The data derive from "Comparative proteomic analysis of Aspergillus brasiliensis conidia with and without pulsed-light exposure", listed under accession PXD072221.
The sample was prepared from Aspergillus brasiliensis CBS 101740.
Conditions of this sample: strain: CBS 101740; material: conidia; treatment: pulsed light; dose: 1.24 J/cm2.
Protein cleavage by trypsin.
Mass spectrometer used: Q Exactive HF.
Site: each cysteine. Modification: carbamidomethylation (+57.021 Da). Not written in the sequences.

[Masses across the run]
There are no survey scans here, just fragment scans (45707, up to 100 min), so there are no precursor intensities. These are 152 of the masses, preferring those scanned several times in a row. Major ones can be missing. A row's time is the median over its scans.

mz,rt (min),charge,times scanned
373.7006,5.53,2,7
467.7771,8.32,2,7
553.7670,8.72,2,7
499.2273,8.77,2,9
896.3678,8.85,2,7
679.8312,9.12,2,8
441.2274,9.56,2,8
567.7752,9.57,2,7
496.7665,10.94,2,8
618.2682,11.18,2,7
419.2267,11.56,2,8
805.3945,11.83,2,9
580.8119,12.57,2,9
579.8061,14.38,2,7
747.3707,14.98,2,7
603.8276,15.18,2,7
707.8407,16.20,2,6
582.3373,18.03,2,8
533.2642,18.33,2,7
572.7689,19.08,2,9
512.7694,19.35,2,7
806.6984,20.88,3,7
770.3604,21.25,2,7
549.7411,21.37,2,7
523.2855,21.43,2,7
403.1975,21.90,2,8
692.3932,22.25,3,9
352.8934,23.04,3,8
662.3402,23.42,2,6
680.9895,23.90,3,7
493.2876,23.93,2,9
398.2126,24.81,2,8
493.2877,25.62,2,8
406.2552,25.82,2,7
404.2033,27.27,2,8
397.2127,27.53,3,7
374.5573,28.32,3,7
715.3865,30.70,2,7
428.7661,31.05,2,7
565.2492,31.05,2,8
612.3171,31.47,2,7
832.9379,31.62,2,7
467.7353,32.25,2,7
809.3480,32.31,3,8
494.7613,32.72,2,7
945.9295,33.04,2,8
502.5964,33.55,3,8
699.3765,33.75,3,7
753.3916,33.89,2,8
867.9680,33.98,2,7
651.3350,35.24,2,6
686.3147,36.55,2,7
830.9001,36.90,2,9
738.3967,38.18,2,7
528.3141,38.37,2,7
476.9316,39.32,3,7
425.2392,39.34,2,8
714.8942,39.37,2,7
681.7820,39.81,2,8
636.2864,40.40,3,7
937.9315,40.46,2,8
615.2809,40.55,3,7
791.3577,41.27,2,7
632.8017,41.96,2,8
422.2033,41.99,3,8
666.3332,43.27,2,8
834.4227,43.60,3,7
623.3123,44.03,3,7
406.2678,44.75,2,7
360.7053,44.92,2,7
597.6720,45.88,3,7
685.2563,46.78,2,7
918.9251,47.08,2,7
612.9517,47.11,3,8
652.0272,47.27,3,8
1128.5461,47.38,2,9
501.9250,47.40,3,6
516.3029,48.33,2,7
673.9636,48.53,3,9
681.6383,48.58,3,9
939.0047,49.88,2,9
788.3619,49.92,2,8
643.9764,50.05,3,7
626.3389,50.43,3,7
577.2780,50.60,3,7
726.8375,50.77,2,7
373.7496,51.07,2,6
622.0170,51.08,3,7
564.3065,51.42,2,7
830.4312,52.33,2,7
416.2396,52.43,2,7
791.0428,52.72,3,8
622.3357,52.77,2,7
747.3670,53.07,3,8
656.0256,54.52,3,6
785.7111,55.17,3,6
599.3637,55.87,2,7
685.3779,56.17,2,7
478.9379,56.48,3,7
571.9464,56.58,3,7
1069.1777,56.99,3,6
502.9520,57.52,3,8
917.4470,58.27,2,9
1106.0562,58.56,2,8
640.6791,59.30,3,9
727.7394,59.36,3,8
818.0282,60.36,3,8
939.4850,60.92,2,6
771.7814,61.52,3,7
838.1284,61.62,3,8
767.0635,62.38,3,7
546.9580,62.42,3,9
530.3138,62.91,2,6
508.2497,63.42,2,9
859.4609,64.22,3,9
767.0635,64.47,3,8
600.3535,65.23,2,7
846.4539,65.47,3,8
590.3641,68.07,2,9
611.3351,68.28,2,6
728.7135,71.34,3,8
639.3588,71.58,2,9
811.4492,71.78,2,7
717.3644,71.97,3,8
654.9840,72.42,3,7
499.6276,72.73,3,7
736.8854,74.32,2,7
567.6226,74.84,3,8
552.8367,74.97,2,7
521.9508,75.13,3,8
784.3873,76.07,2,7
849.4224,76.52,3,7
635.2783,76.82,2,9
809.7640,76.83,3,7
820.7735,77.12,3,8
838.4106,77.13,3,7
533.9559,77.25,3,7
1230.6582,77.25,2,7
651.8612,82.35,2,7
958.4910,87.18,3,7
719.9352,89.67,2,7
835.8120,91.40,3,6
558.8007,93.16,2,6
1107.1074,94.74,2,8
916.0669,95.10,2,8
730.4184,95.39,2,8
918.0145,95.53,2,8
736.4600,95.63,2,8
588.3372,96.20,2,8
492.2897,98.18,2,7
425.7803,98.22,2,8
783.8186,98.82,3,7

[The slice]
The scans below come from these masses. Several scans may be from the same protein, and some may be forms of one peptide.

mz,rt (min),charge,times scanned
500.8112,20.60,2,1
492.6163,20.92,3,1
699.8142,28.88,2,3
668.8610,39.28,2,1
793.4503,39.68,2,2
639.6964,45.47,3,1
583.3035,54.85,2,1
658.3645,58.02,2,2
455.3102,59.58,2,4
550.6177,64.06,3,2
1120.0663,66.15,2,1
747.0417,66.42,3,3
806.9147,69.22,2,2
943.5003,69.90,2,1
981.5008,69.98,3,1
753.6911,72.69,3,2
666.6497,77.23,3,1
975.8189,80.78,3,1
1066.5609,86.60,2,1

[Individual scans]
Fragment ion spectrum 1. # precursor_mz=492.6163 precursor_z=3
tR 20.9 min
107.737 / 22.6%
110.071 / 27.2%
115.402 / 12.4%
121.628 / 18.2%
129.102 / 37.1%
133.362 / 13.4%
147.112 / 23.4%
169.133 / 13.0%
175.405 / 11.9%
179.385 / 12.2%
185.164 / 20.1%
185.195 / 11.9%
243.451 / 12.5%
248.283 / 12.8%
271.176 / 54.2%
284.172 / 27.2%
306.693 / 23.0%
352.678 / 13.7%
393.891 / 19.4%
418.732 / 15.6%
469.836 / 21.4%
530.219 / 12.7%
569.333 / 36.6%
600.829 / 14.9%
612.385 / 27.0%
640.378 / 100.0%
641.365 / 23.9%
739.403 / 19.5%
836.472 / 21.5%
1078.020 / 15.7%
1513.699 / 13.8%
Proposed sequence: ALREVAPVLNEHK
Reliability: strong, 90%
Annotation:
107.737 / 22.6% <?>
110.071 / 27.2% <immonium H>
115.402 / 12.4% <?>
121.628 / 18.2% <?>
129.102 / 37.1% <y1-H2O>
133.362 / 13.4% <?>
147.112 / 23.4% <y1>
169.133 / 13.0% <?>
175.405 / 11.9% <?>
179.385 / 12.2% <?>
185.164 / 20.1% <?>
185.195 / 11.9% <?>
243.451 / 12.5% <?>
248.283 / 12.8% <?>
271.176 / 54.2% <?>
284.172 / 27.2% <y2>
306.693 / 23.0% <?>
352.678 / 13.7% <?>
393.891 / 19.4% <?>
418.732 / 15.6% <y7^2>
469.836 / 21.4% <?>
530.219 / 12.7% <?>
569.333 / 36.6% <b5>
600.829 / 14.9% <?>
612.385 / 27.0% <a6>
640.378 / 100.0% <b6>
641.365 / 23.9% <?>
739.403 / 19.5% <y6>
836.472 / 21.5% <y7>
1078.020 / 15.7% <?>
1513.699 / 13.8% <?>

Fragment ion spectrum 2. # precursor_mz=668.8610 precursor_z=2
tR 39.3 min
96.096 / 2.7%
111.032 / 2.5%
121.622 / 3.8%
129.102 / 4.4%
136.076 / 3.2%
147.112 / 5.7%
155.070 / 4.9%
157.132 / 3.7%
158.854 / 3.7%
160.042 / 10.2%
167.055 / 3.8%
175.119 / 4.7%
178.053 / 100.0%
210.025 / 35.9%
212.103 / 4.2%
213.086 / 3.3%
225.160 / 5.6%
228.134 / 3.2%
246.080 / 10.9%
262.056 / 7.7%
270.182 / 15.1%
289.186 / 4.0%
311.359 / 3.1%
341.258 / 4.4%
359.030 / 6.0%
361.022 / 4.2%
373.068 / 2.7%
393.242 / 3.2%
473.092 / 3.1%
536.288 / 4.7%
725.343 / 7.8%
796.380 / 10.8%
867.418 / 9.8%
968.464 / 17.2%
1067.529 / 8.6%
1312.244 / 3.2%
Proposed sequence: VGIVTAAGYTDAAK
Reliability: very strong, 99%
Annotation:
96.096 / 2.7% <?>
111.032 / 2.5% <?>
121.622 / 3.8% <?>
129.102 / 4.4% <a2>
136.076 / 3.2% <immonium Y>
147.112 / 5.7% <y1>
155.070 / 4.9% <?>
157.132 / 3.7% <?>
158.854 / 3.7% <?>
160.042 / 10.2% <?>
167.055 / 3.8% <?>
175.119 / 4.7% <?>
178.053 / 100.0% <?>
210.025 / 35.9% <?>
212.103 / 4.2% <?>
213.086 / 3.3% <?>
225.160 / 5.6% <?>
228.134 / 3.2% <?>
246.080 / 10.9% <?>
262.056 / 7.7% <?>
270.182 / 15.1% <b3>
289.186 / 4.0% <y3>
311.359 / 3.1% <?>
341.258 / 4.4% <?>
359.030 / 6.0% <?>
361.022 / 4.2% <?>
373.068 / 2.7% <?>
393.242 / 3.2% <?>
473.092 / 3.1% <?>
536.288 / 4.7% <?>
725.343 / 7.8% <y7>
796.380 / 10.8% <y8>
867.418 / 9.8% <y9>
968.464 / 17.2% <y10>
1067.529 / 8.6% <y11>
1312.244 / 3.2% <?>

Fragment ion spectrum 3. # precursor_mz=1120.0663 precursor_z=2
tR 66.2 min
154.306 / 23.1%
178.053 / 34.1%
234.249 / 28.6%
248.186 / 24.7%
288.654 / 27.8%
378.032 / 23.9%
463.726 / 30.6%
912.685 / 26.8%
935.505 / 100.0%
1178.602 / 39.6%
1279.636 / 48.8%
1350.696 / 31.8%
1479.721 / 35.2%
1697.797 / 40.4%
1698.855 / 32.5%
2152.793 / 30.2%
Proposed sequence: IKGQDFAEATNEPGLAFAFGR
Reliability: strong, 90%
Annotation:
154.306 / 23.1% <?>
178.053 / 34.1% <?>
234.249 / 28.6% <?>
248.186 / 24.7% <?>
288.654 / 27.8% <?>
378.032 / 23.9% <?>
463.726 / 30.6% <?>
912.685 / 26.8% <?>
935.505 / 100.0% <y9>
1178.602 / 39.6% <y11>
1279.636 / 48.8% <y12>
1350.696 / 31.8% <y13>
1479.721 / 35.2% <y14>
1697.797 / 40.4% <y16>
1698.855 / 32.5% <?>
2152.793 / 30.2% <?>

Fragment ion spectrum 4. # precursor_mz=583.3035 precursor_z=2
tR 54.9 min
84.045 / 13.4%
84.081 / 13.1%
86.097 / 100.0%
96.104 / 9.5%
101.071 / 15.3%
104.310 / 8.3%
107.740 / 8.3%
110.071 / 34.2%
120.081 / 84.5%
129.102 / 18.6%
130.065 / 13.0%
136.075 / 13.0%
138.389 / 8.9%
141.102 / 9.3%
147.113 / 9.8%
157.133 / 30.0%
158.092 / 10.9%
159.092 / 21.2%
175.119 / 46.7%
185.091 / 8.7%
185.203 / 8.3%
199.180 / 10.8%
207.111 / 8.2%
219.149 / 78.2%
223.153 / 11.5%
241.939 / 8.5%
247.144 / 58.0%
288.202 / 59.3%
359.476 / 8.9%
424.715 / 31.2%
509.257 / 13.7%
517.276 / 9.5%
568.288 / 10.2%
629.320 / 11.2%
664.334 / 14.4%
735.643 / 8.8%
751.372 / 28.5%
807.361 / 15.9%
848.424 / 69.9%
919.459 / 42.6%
Proposed sequence: FVAPSFNDIR
Reliability: very strong, 99%
Annotation:
84.045 / 13.4% <?>
84.081 / 13.1% <?>
86.097 / 100.0% <immonium L/I>
96.104 / 9.5% <?>
101.071 / 15.3% <?>
104.310 / 8.3% <?>
107.740 / 8.3% <?>
110.071 / 34.2% <?>
120.081 / 84.5% <immonium F>
129.102 / 18.6% <?>
130.065 / 13.0% <?>
136.075 / 13.0% <?>
138.389 / 8.9% <?>
141.102 / 9.3% <?>
147.113 / 9.8% <?>
157.133 / 30.0% <?>
158.092 / 10.9% <y1-NH3>
159.092 / 21.2% <?>
175.119 / 46.7% <y1>
185.091 / 8.7% <int(PS)>
185.203 / 8.3% <?>
199.180 / 10.8% <?>
207.111 / 8.2% <?>
219.149 / 78.2% <a2>
223.153 / 11.5% <?>
241.939 / 8.5% <?>
247.144 / 58.0% <b2>
288.202 / 59.3% <y2>
359.476 / 8.9% <?>
424.715 / 31.2% <y7^2>
509.257 / 13.7% <?>
517.276 / 9.5% <y4>
568.288 / 10.2% <?>
629.320 / 11.2% <?>
664.334 / 14.4% <y5>
735.643 / 8.8% <?>
751.372 / 28.5% <y6>
807.361 / 15.9% <?>
848.424 / 69.9% <y7>
919.459 / 42.6% <y8>

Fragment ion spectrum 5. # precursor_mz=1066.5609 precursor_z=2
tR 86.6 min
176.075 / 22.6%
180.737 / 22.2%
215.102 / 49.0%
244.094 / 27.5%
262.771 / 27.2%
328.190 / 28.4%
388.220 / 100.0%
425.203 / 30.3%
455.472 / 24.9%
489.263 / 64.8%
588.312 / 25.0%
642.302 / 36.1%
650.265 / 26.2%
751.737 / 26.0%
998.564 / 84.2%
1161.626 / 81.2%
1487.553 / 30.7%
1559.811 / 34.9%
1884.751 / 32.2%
Proposed sequence: DVLDQAEVVYPWLLTPGSK selected as M+2
Reliability: strong, 90%
Annotation:
176.075 / 22.6% <?>
180.737 / 22.2% <?>
215.102 / 49.0% <b2>
244.094 / 27.5% <int(DQ)>
262.771 / 27.2% <?>
328.190 / 28.4% <b3>
388.220 / 100.0% <y4>
425.203 / 30.3% <b4-H2O>
455.472 / 24.9% <?>
489.263 / 64.8% <y5>
588.312 / 25.0% <?>
642.302 / 36.1% <b6>
650.265 / 26.2% <?>
751.737 / 26.0% <?>
998.564 / 84.2% <y9>
1161.626 / 81.2% <y10>
1487.553 / 30.7% <?>
1559.811 / 34.9% <?>
1884.751 / 32.2% <?>

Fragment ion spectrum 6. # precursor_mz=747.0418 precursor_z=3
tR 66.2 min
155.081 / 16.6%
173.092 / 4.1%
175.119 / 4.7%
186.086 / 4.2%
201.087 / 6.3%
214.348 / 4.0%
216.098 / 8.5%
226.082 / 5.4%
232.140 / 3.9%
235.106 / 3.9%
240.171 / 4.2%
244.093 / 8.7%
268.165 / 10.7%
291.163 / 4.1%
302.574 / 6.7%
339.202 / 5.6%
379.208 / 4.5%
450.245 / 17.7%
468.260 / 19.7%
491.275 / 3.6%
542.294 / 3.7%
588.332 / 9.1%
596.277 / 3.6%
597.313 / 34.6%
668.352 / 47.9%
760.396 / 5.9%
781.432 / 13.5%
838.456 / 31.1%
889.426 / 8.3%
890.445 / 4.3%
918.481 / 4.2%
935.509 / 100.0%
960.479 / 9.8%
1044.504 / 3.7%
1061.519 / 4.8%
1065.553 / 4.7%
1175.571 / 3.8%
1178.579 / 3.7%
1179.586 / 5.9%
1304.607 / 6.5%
Proposed sequence: IKGQDFAEATNEPGLAFAFGR
Reliability: very strong, 99%
Annotation:
155.081 / 16.6% <int(PG)>
173.092 / 4.1% <int(AT)>
175.119 / 4.7% <y1>
186.086 / 4.2% <int(GQ)>
201.087 / 6.3% <int(AE)>
214.348 / 4.0% <?>
216.098 / 8.5% <int(TN)>
226.082 / 5.4% <?>
232.140 / 3.9% <y2>
235.106 / 3.9% <?>
240.171 / 4.2% <?>
244.093 / 8.7% <int(QD)>
268.165 / 10.7% <int(PGL)>
291.163 / 4.1% <?>
302.574 / 6.7% <?>
339.202 / 5.6% <int(PGLA)>
379.208 / 4.5% <y3>
450.245 / 17.7% <y4>
468.260 / 19.7% <y9^2>
491.275 / 3.6% <?>
542.294 / 3.7% <b5>
588.332 / 9.1% <?>
596.277 / 3.6% <?>
597.313 / 34.6% <y5>
668.352 / 47.9% <y6>
760.396 / 5.9% <b7>
781.432 / 13.5% <y7>
838.456 / 31.1% <y8>
889.426 / 8.3% <b8>
890.445 / 4.3% <?>
918.481 / 4.2% <y9-NH3>
935.509 / 100.0% <y9>
960.479 / 9.8% <b9>
1044.504 / 3.7% <b10-NH3>
1061.519 / 4.8% <b10>
1065.553 / 4.7% <?>
1175.571 / 3.8% <b11>
1178.579 / 3.7% <y11>
1179.586 / 5.9% <?>
1304.607 / 6.5% <b12>

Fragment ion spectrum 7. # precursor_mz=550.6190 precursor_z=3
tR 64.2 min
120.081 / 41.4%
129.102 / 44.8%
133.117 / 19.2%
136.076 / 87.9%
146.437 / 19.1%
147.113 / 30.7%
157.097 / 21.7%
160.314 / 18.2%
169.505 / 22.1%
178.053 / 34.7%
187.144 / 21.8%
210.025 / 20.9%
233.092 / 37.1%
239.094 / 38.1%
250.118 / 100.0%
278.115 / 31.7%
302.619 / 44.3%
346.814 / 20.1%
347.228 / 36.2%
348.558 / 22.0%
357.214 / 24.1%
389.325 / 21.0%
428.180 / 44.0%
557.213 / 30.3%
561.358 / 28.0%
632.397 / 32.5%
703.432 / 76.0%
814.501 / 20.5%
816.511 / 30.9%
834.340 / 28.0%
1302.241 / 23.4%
Proposed sequence: NYPSNEEIAATLLSK
Reliability: very strong, 99%
Annotation:
120.081 / 41.4% <?>
129.102 / 44.8% <y1-H2O>
133.117 / 19.2% <?>
136.076 / 87.9% <immonium Y>
146.437 / 19.1% <?>
147.113 / 30.7% <y1>
157.097 / 21.7% <?>
160.314 / 18.2% <?>
169.505 / 22.1% <?>
178.053 / 34.7% <?>
187.144 / 21.8% <?>
210.025 / 20.9% <?>
233.092 / 37.1% <?>
239.094 / 38.1% <?>
250.118 / 100.0% <a2>
278.115 / 31.7% <b2>
302.619 / 44.3% <?>
346.814 / 20.1% <?>
347.228 / 36.2% <y3>
348.558 / 22.0% <?>
357.214 / 24.1% <int(IAAT)>
389.325 / 21.0% <?>
428.180 / 44.0% <int(PSNE)>
557.213 / 30.3% <?>
561.358 / 28.0% <y5>
632.397 / 32.5% <y6>
703.432 / 76.0% <y7>
814.501 / 20.5% <?>
816.511 / 30.9% <y8>
834.340 / 28.0% <?>
1302.241 / 23.4% <?>

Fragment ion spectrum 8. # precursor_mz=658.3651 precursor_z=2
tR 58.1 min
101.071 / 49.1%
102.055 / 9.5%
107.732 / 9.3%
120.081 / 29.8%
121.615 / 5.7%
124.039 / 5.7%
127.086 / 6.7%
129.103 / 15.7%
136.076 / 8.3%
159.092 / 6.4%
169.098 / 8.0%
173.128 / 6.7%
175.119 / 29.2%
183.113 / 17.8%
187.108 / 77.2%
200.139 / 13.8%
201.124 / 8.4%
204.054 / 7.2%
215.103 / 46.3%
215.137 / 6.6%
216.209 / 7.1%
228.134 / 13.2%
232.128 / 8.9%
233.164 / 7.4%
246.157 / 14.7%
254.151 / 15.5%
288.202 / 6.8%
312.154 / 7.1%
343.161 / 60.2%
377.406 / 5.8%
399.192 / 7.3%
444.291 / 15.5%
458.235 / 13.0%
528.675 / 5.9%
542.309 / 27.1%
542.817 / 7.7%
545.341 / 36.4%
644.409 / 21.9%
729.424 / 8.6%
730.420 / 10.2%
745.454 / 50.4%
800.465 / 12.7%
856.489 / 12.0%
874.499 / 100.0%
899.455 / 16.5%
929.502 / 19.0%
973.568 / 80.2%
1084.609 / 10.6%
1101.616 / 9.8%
Proposed sequence: DVQVETVTGVLR
Reliability: very strong, 99%
Annotation:
101.071 / 49.1% <immonium Q>
102.055 / 9.5% <immonium E>
107.732 / 9.3% <?>
120.081 / 29.8% <?>
121.615 / 5.7% <?>
124.039 / 5.7% <?>
127.086 / 6.7% <?>
129.103 / 15.7% <?>
136.076 / 8.3% <?>
159.092 / 6.4% <?>
169.098 / 8.0% <?>
173.128 / 6.7% <int(TV-CO)>
175.119 / 29.2% <y1>
183.113 / 17.8% <int(TV-H2O)>
187.108 / 77.2% <a2>
200.139 / 13.8% <int(VQ-CO)>
201.124 / 8.4% <int(TV)>
204.054 / 7.2% <?>
215.103 / 46.3% <b2>
215.137 / 6.6% <?>
216.209 / 7.1% <?>
228.134 / 13.2% <int(VQ)>
232.128 / 8.9% <?>
233.164 / 7.4% <?>
246.157 / 14.7% <?>
254.151 / 15.5% <?>
288.202 / 6.8% <y2>
312.154 / 7.1% <?>
343.161 / 60.2% <b3>
377.406 / 5.8% <?>
399.192 / 7.3% <?>
444.291 / 15.5% <y4>
458.235 / 13.0% <?>
528.675 / 5.9% <?>
542.309 / 27.1% <y10-H2O^2>
542.817 / 7.7% <?>
545.341 / 36.4% <y5>
644.409 / 21.9% <y6>
729.424 / 8.6% <?>
730.420 / 10.2% <?>
745.454 / 50.4% <y7>
800.465 / 12.7% <?>
856.489 / 12.0% <y8-H2O>
874.499 / 100.0% <y8>
899.455 / 16.5% <?>
929.502 / 19.0% <?>
973.568 / 80.2% <y9>
1084.609 / 10.6% <y10-NH3>
1101.616 / 9.8% <y10>

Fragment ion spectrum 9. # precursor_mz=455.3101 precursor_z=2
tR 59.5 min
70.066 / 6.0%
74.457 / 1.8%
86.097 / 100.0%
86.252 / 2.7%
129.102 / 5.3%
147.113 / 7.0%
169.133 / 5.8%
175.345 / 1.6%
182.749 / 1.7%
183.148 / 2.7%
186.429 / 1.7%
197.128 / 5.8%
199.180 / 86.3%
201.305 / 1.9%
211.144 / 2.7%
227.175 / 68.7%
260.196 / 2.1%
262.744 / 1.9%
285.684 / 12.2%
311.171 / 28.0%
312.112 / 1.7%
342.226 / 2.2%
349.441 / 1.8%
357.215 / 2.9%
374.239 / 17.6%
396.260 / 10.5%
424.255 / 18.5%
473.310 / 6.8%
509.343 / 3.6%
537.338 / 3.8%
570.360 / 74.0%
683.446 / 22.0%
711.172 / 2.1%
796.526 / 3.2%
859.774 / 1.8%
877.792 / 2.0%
Proposed sequence: LLIPVNLK
Reliability: very strong, 99%
Annotation:
70.066 / 6.0% <immonium P>
74.457 / 1.8% <?>
86.097 / 100.0% <immonium L/I>
86.252 / 2.7% <?>
129.102 / 5.3% <y1-H2O>
147.113 / 7.0% <y1>
169.133 / 5.8% <int(PV-CO)>
175.345 / 1.6% <?>
182.749 / 1.7% <?>
183.148 / 2.7% <int(IP-CO)>
186.429 / 1.7% <?>
197.128 / 5.8% <int(PV)>
199.180 / 86.3% <a2>
201.305 / 1.9% <?>
211.144 / 2.7% <int(IP)>
227.175 / 68.7% <b2>
260.196 / 2.1% <y2>
262.744 / 1.9% <?>
285.684 / 12.2% <y5^2>
311.171 / 28.0% <int(PVN)>
312.112 / 1.7% <?>
342.226 / 2.2% <y6^2>
349.441 / 1.8% <?>
357.215 / 2.9% <y3-NH3>
374.239 / 17.6% <y3>
396.260 / 10.5% <?>
424.255 / 18.5% <int(IPVN)>
473.310 / 6.8% <y4>
509.343 / 3.6% <?>
537.338 / 3.8% <?>
570.360 / 74.0% <y5>
683.446 / 22.0% <y6>
711.172 / 2.1% <?>
796.526 / 3.2% <y7>
859.774 / 1.8% <?>
877.792 / 2.0% <?>

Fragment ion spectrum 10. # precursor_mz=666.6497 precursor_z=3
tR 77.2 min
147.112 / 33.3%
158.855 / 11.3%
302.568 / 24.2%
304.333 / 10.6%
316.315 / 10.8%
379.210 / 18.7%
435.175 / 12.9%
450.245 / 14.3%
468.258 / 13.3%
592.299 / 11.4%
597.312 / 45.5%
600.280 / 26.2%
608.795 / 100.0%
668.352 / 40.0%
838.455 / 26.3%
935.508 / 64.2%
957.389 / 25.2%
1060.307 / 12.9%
Against scan 6, this peptide measures about 241.18 Da lighter. Recurring here: scan 6's y3, y4, y5, y6, y8, y9 and y9^2.
Proposed sequence: GQDFAEATNEPGLAFAFGR
Reliability: strong, 90%
Annotation:
147.112 / 33.3% <?>
158.855 / 11.3% <?>
302.568 / 24.2% <?>
304.333 / 10.6% <?>
316.315 / 10.8% <?>
379.210 / 18.7% <y3>
435.175 / 12.9% <?>
450.245 / 14.3% <y4>
468.258 / 13.3% <y9^2>
592.299 / 11.4% <?>
597.312 / 45.5% <y5>
600.280 / 26.2% <?>
608.795 / 100.0% <?>
668.352 / 40.0% <y6>
838.455 / 26.3% <y8>
935.508 / 64.2% <y9>
957.389 / 25.2% <?>
1060.307 / 12.9% <?>

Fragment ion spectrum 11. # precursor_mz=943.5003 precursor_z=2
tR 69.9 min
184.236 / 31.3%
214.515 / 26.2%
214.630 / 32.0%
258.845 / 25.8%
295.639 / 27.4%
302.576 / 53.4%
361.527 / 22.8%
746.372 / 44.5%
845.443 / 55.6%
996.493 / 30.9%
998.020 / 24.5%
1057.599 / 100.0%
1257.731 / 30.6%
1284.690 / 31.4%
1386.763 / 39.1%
Proposed sequence: EQLEETVLVVQNTVER
Reliability: strong, 90%
Annotation:
184.236 / 31.3% <?>
214.515 / 26.2% <?>
214.630 / 32.0% <?>
258.845 / 25.8% <?>
295.639 / 27.4% <?>
302.576 / 53.4% <?>
361.527 / 22.8% <?>
746.372 / 44.5% <y6>
845.443 / 55.6% <y7>
996.493 / 30.9% <?>
998.020 / 24.5% <?>
1057.599 / 100.0% <y9>
1257.731 / 30.6% <y11>
1284.690 / 31.4% <?>
1386.763 / 39.1% <y12>

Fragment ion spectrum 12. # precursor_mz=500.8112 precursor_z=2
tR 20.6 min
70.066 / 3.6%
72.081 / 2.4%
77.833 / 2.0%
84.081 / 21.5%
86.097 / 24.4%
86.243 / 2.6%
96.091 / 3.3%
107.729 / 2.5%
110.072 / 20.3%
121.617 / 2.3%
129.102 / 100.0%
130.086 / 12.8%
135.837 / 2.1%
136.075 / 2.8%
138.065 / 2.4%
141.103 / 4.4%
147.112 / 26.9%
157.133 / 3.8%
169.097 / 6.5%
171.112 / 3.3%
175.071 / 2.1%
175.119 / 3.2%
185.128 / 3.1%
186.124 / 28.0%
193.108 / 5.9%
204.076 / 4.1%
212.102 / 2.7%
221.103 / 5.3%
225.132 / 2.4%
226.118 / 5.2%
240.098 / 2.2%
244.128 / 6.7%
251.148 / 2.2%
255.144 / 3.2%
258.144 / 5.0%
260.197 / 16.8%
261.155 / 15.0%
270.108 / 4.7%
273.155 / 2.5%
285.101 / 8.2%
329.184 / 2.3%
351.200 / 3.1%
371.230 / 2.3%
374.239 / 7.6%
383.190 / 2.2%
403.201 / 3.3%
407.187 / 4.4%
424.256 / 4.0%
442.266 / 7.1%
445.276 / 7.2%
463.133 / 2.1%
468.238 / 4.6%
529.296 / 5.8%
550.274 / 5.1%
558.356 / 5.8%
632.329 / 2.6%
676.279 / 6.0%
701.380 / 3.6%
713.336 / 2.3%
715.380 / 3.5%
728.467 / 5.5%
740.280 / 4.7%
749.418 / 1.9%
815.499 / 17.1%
Proposed sequence: GKSGLLALNK
Reliability: very strong, 99%
Annotation:
70.066 / 3.6% <?>
72.081 / 2.4% <?>
77.833 / 2.0% <?>
84.081 / 21.5% <immonium K-NH3>
86.097 / 24.4% <immonium L/I>
86.243 / 2.6% <?>
96.091 / 3.3% <?>
107.729 / 2.5% <?>
110.072 / 20.3% <?>
121.617 / 2.3% <?>
129.102 / 100.0% <y1-H2O>
130.086 / 12.8% <y1-NH3>
135.837 / 2.1% <?>
136.075 / 2.8% <?>
138.065 / 2.4% <?>
141.103 / 4.4% <?>
147.112 / 26.9% <y1>
157.133 / 3.8% <?>
169.097 / 6.5% <b2-NH3>
171.112 / 3.3% <?>
175.071 / 2.1% <?>
175.119 / 3.2% <?>
185.128 / 3.1% <?>
186.124 / 28.0% <b2>
193.108 / 5.9% <?>
204.076 / 4.1% <?>
212.102 / 2.7% <?>
221.103 / 5.3% <?>
225.132 / 2.4% <?>
226.118 / 5.2% <?>
240.098 / 2.2% <?>
244.128 / 6.7% <y2-NH3>
251.148 / 2.2% <?>
255.144 / 3.2% <b3-H2O>
258.144 / 5.0% <int(SGL)>
260.197 / 16.8% <?>
261.155 / 15.0% <y2>
270.108 / 4.7% <?>
273.155 / 2.5% <b3>
285.101 / 8.2% <?>
329.184 / 2.3% <?>
351.200 / 3.1% <?>
371.230 / 2.3% <int(SGLL)>
374.239 / 7.6% <y3>
383.190 / 2.2% <?>
403.201 / 3.3% <?>
407.187 / 4.4% <?>
424.256 / 4.0% <?>
442.266 / 7.1% <?>
445.276 / 7.2% <y4>
463.133 / 2.1% <?>
468.238 / 4.6% <?>
529.296 / 5.8% <?>
550.274 / 5.1% <?>
558.356 / 5.8% <y5>
632.329 / 2.6% <?>
676.279 / 6.0% <?>
701.380 / 3.6% <?>
713.336 / 2.3% <?>
715.380 / 3.5% <?>
728.467 / 5.5% <y7>
740.280 / 4.7% <?>
749.418 / 1.9% <?>
815.499 / 17.1% <y8>

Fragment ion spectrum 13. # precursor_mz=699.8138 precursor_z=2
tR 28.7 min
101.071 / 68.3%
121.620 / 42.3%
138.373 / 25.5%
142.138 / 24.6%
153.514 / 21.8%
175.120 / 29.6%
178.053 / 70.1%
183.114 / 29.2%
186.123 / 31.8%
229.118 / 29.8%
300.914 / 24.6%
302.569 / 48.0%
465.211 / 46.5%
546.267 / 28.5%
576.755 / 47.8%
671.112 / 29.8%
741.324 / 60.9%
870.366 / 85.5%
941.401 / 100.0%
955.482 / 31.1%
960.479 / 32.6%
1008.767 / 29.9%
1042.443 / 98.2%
Proposed sequence: LDQTAEFECGTK
Reliability: very strong, 99%
Annotation:
101.071 / 68.3% <immonium Q>
121.620 / 42.3% <?>
138.373 / 25.5% <?>
142.138 / 24.6% <?>
153.514 / 21.8% <?>
175.120 / 29.6% <?>
178.053 / 70.1% <?>
183.114 / 29.2% <?>
186.123 / 31.8% <?>
229.118 / 29.8% <b2>
300.914 / 24.6% <?>
302.569 / 48.0% <?>
465.211 / 46.5% <y4>
546.267 / 28.5% <?>
576.755 / 47.8% <y10-H2O^2>
671.112 / 29.8% <?>
741.324 / 60.9% <y6>
870.366 / 85.5% <y7>
941.401 / 100.0% <y8>
955.482 / 31.1% <?>
960.479 / 32.6% <?>
1008.767 / 29.9% <?>
1042.443 / 98.2% <y9>

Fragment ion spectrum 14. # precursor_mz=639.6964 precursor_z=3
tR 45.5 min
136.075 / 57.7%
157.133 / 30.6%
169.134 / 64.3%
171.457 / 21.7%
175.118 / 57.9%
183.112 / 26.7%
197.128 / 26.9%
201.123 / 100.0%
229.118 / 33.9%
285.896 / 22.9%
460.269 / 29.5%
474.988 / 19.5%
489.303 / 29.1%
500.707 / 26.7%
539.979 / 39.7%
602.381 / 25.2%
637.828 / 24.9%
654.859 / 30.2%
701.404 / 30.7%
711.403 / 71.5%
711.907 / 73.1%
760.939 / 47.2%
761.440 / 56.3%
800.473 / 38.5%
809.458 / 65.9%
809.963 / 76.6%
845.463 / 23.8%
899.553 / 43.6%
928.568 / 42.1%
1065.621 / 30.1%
Proposed sequence: EVAPVLNEHKVQIWVR
Reliability: very strong, 99%
Annotation:
136.075 / 57.7% <?>
157.133 / 30.6% <?>
169.134 / 64.3% <int(PV-CO)>
171.457 / 21.7% <?>
175.118 / 57.9% <y1>
183.112 / 26.7% <?>
197.128 / 26.9% <int(PV)>
201.123 / 100.0% <a2>
229.118 / 33.9% <b2>
285.896 / 22.9% <?>
460.269 / 29.5% <y3>
474.988 / 19.5% <?>
489.303 / 29.1% <?>
500.707 / 26.7% <?>
539.979 / 39.7% <y13^3>
602.381 / 25.2% <?>
637.828 / 24.9% <?>
654.859 / 30.2% <y10^2>
701.404 / 30.7% <y5>
711.403 / 71.5% <y11^2>
711.907 / 73.1% <y11^2 iso1>
760.939 / 47.2% <y12^2>
761.440 / 56.3% <y12^2 iso1>
800.473 / 38.5% <y6>
809.458 / 65.9% <y13^2>
809.963 / 76.6% <y13^2 iso1>
845.463 / 23.8% <?>
899.553 / 43.6% <?>
928.568 / 42.1% <y7>
1065.621 / 30.1% <y8>

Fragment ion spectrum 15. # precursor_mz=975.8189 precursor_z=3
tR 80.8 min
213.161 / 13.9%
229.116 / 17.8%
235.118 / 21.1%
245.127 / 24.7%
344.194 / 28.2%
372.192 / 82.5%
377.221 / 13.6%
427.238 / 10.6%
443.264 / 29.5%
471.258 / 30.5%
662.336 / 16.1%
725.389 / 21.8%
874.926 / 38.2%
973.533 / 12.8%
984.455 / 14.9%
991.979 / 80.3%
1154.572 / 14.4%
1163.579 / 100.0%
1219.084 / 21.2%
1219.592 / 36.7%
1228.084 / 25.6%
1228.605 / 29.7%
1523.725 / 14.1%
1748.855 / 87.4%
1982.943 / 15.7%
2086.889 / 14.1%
Proposed sequence: [Gln->pyro-Glu]-QFLVEPFVPHPQETEYYINIHSVR
Reliability: strong, 90%
Annotation:
213.161 / 13.9% <?>
229.116 / 17.8% <int(VE)>
235.118 / 21.1% <int(PH)>
245.127 / 24.7% <int(PF)>
344.194 / 28.2% <a3>
372.192 / 82.5% <b3>
377.221 / 13.6% <?>
427.238 / 10.6% <?>
443.264 / 29.5% <a4>
471.258 / 30.5% <b4>
662.336 / 16.1% <?>
725.389 / 21.8% <y6>
874.926 / 38.2% <y14^2>
973.533 / 12.8% <?>
984.455 / 14.9% <?>
991.979 / 80.3% <y16^2>
1154.572 / 14.4% <y19-H2O^2>
1163.579 / 100.0% <y19^2>
1219.084 / 21.2% <y20-H2O^2>
1219.592 / 36.7% <y20-NH3^2>
1228.084 / 25.6% <y20^2>
1228.605 / 29.7% <?>
1523.725 / 14.1% <y12>
1748.855 / 87.4% <y14>
1982.943 / 15.7% <y16>
2086.889 / 14.1% <?>

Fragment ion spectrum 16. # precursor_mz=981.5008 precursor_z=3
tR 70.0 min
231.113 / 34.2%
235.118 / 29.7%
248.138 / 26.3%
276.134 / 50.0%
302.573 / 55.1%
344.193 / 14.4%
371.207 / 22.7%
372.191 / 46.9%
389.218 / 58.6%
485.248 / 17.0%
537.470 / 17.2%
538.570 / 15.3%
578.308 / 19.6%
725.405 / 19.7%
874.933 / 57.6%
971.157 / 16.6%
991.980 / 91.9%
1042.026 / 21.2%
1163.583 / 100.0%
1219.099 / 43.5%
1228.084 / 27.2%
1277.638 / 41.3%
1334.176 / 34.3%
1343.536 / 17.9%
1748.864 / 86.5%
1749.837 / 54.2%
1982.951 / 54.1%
Relative to scan 15, this peptide measures about 17.05 Da heavier. Recurring here: that scan's y6, y14, y14^2, y16^2 and y19^2.
Proposed sequence: QFLVEPFVPHPQETEYYINIHSVR
Reliability: strong, 90%
Annotation:
231.113 / 34.2% <?>
235.118 / 29.7% <int(PH)>
248.138 / 26.3% <a2>
276.134 / 50.0% <b2>
302.573 / 55.1% <?>
344.193 / 14.4% <y3-NH3>
371.207 / 22.7% <b3-H2O>
372.191 / 46.9% <b3-NH3>
389.218 / 58.6% <b3>
485.248 / 17.0% <?>
537.470 / 17.2% <?>
538.570 / 15.3% <?>
578.308 / 19.6% <int(PFVPH)>
725.405 / 19.7% <y6>
874.933 / 57.6% <y14^2>
971.157 / 16.6% <?>
991.980 / 91.9% <y16^2>
1042.026 / 21.2% <?>
1163.583 / 100.0% <y19^2>
1219.099 / 43.5% <y20-H2O^2>
1228.084 / 27.2% <?>
1277.638 / 41.3% <y21^2>
1334.176 / 34.3% <y22^2>
1343.536 / 17.9% <?>
1748.864 / 86.5% <y14>
1749.837 / 54.2% <?>
1982.951 / 54.1% <?>

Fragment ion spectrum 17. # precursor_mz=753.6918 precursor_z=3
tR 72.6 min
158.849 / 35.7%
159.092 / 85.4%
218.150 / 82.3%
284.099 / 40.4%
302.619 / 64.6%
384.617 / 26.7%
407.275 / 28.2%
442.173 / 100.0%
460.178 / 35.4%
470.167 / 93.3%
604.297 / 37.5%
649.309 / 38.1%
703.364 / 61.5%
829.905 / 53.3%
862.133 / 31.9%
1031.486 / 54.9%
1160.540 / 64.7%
Proposed sequence: EGDWILFTHEGGVDVGDVDAK
Reliability: strong, 90%
Annotation:
158.849 / 35.7% <?>
159.092 / 85.4% <immonium W>
218.150 / 82.3% <y2>
284.099 / 40.4% <?>
302.619 / 64.6% <?>
384.617 / 26.7% <?>
407.275 / 28.2% <?>
442.173 / 100.0% <?>
460.178 / 35.4% <?>
470.167 / 93.3% <b4-H2O>
604.297 / 37.5% <y6>
649.309 / 38.1% <y13^2>
703.364 / 61.5% <y7>
829.905 / 53.3% <y16^2>
862.133 / 31.9% <?>
1031.486 / 54.9% <y11>
1160.540 / 64.7% <y12>

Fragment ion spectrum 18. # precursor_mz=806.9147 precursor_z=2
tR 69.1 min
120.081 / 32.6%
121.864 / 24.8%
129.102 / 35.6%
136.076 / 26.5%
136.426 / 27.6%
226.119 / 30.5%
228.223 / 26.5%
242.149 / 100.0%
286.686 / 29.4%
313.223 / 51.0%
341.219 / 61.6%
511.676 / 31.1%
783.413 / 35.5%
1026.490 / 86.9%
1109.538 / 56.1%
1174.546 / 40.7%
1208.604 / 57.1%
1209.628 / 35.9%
Proposed sequence: AGLVVM[Oxidation]GGESNFLFR
Reliability: strong, 90%
Annotation:
120.081 / 32.6% <immonium F>
121.864 / 24.8% <?>
129.102 / 35.6% <?>
136.076 / 26.5% <?>
136.426 / 27.6% <?>
226.119 / 30.5% <?>
228.223 / 26.5% <?>
242.149 / 100.0% <b3>
286.686 / 29.4% <?>
313.223 / 51.0% <a4>
341.219 / 61.6% <b4>
511.676 / 31.1% <?>
783.413 / 35.5% <y6>
1026.490 / 86.9% <y9>
1109.538 / 56.1% <y10-CH4SO>
1174.546 / 40.7% <?>
1208.604 / 57.1% <y11-CH4SO>
1209.628 / 35.9% <?>

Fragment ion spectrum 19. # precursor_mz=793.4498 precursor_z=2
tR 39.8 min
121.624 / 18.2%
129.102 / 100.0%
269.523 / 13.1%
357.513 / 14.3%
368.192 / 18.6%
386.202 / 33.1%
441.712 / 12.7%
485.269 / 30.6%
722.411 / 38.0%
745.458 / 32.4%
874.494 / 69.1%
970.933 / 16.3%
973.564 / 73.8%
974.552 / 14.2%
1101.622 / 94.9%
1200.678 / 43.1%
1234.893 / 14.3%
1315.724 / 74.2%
Against scan 8, the neutral mass is about 270.17 Da heavier. The peaks in common include scan 8's y7, y8, y9 and y10. Shifted by that mass: scan 8's b2 to 485.269 (b5 here).
Proposed sequence: AAKDVQVETVTGVLR
Reliability: very strong, 99%
Annotation:
121.624 / 18.2% <?>
129.102 / 100.0% <?>
269.523 / 13.1% <?>
357.513 / 14.3% <?>
368.192 / 18.6% <b4-H2O>
386.202 / 33.1% <b4>
441.712 / 12.7% <?>
485.269 / 30.6% <b5>
722.411 / 38.0% <y13^2>
745.458 / 32.4% <y7>
874.494 / 69.1% <y8>
970.933 / 16.3% <?>
973.564 / 73.8% <y9>
974.552 / 14.2% <?>
1101.622 / 94.9% <y10>
1200.678 / 43.1% <y11>
1234.893 / 14.3% <?>
1315.724 / 74.2% <y12>

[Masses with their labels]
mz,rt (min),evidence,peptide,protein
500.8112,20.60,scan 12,GKSGLLALNK,ATP citrate synthase (A0A1L9V0K1)
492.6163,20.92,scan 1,ALREVAPVLNEHK,ATP citrate synthase (A0A1L9V0K1)
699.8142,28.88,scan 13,LDQTAEFECGTK,ATP citrate synthase (A0A1L9V0K1)
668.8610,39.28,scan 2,VGIVTAAGYTDAAK,IMP-specific 5'-nucleotidase 1 (A0A1L9U987)
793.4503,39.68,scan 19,AAKDVQVETVTGVLR,ATP citrate synthase (A0A1L9V0K1)
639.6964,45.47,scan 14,EVAPVLNEHKVQIWVR,ATP citrate synthase (A0A1L9V0K1)
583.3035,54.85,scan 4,FVAPSFNDIR,IMP-specific 5'-nucleotidase 1 (A0A1L9U987)
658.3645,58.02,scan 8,DVQVETVTGVLR,ATP citrate synthase (A0A1L9V0K1)
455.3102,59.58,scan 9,LLIPVNLK,ATP citrate synthase (A0A1L9V0K1)
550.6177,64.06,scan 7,NYPSNEEIAATLLSK,ATP citrate synthase (A0A1L9V0K1)
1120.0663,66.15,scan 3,IKGQDFAEATNEPGLAFAFGR,saccharopepsin (A0A1L9UWL2)
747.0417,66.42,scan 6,IKGQDFAEATNEPGLAFAFGR,saccharopepsin (A0A1L9UWL2)
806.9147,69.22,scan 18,AGLVVM[Oxidation]GGESNFLFR,IMP-specific 5'-nucleotidase 1 (A0A1L9U987)
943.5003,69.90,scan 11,EQLEETVLVVQNTVER,IMP-specific 5'-nucleotidase 1 (A0A1L9U987)
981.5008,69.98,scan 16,QFLVEPFVPHPQETEYYINIHSVR,ATP citrate synthase (A0A1L9V0K1)
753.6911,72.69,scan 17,EGDWILFTHEGGVDVGDVDAK,ATP citrate synthase (A0A1L9V0K1)
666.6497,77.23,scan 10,GQDFAEATNEPGLAFAFGR,saccharopepsin (A0A1L9UWL2)
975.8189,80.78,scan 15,[Gln->pyro-Glu]-QFLVEPFVPHPQETEYYINIHSVR,ATP citrate synthase (A0A1L9V0K1)
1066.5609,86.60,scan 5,DVLDQAEVVYPWLLTPGSK selected as M+2,ATP citrate synthase (A0A1L9V0K1)

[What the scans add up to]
- Scans 1, 5, 7, 8, 9, 12, 13, 14, 15, 16, 17 and 19: 11 peptides of ATP citrate synthase (ASPBRDRAFT_113999, A0A1L9V0K1). These scans cover residues 55-73, 86-95, 108-167, 171-193, 248-259 and 413-431 of its 485 residues.
- Scans 2, 4, 11 and 18: 4 peptides of IMP-specific 5'-nucleotidase 1 (ASPBRDRAFT_210144, A0A1L9U987). These scans cover residues 121-130, 185-198, 222-236 and 310-325 of its 418 residues.
- Scans 3, 6 and 10: 2 peptides of saccharopepsin (ASPBRDRAFT_203769, A0A1L9UWL2). These scans cover residues 167-187 of its 398 residues.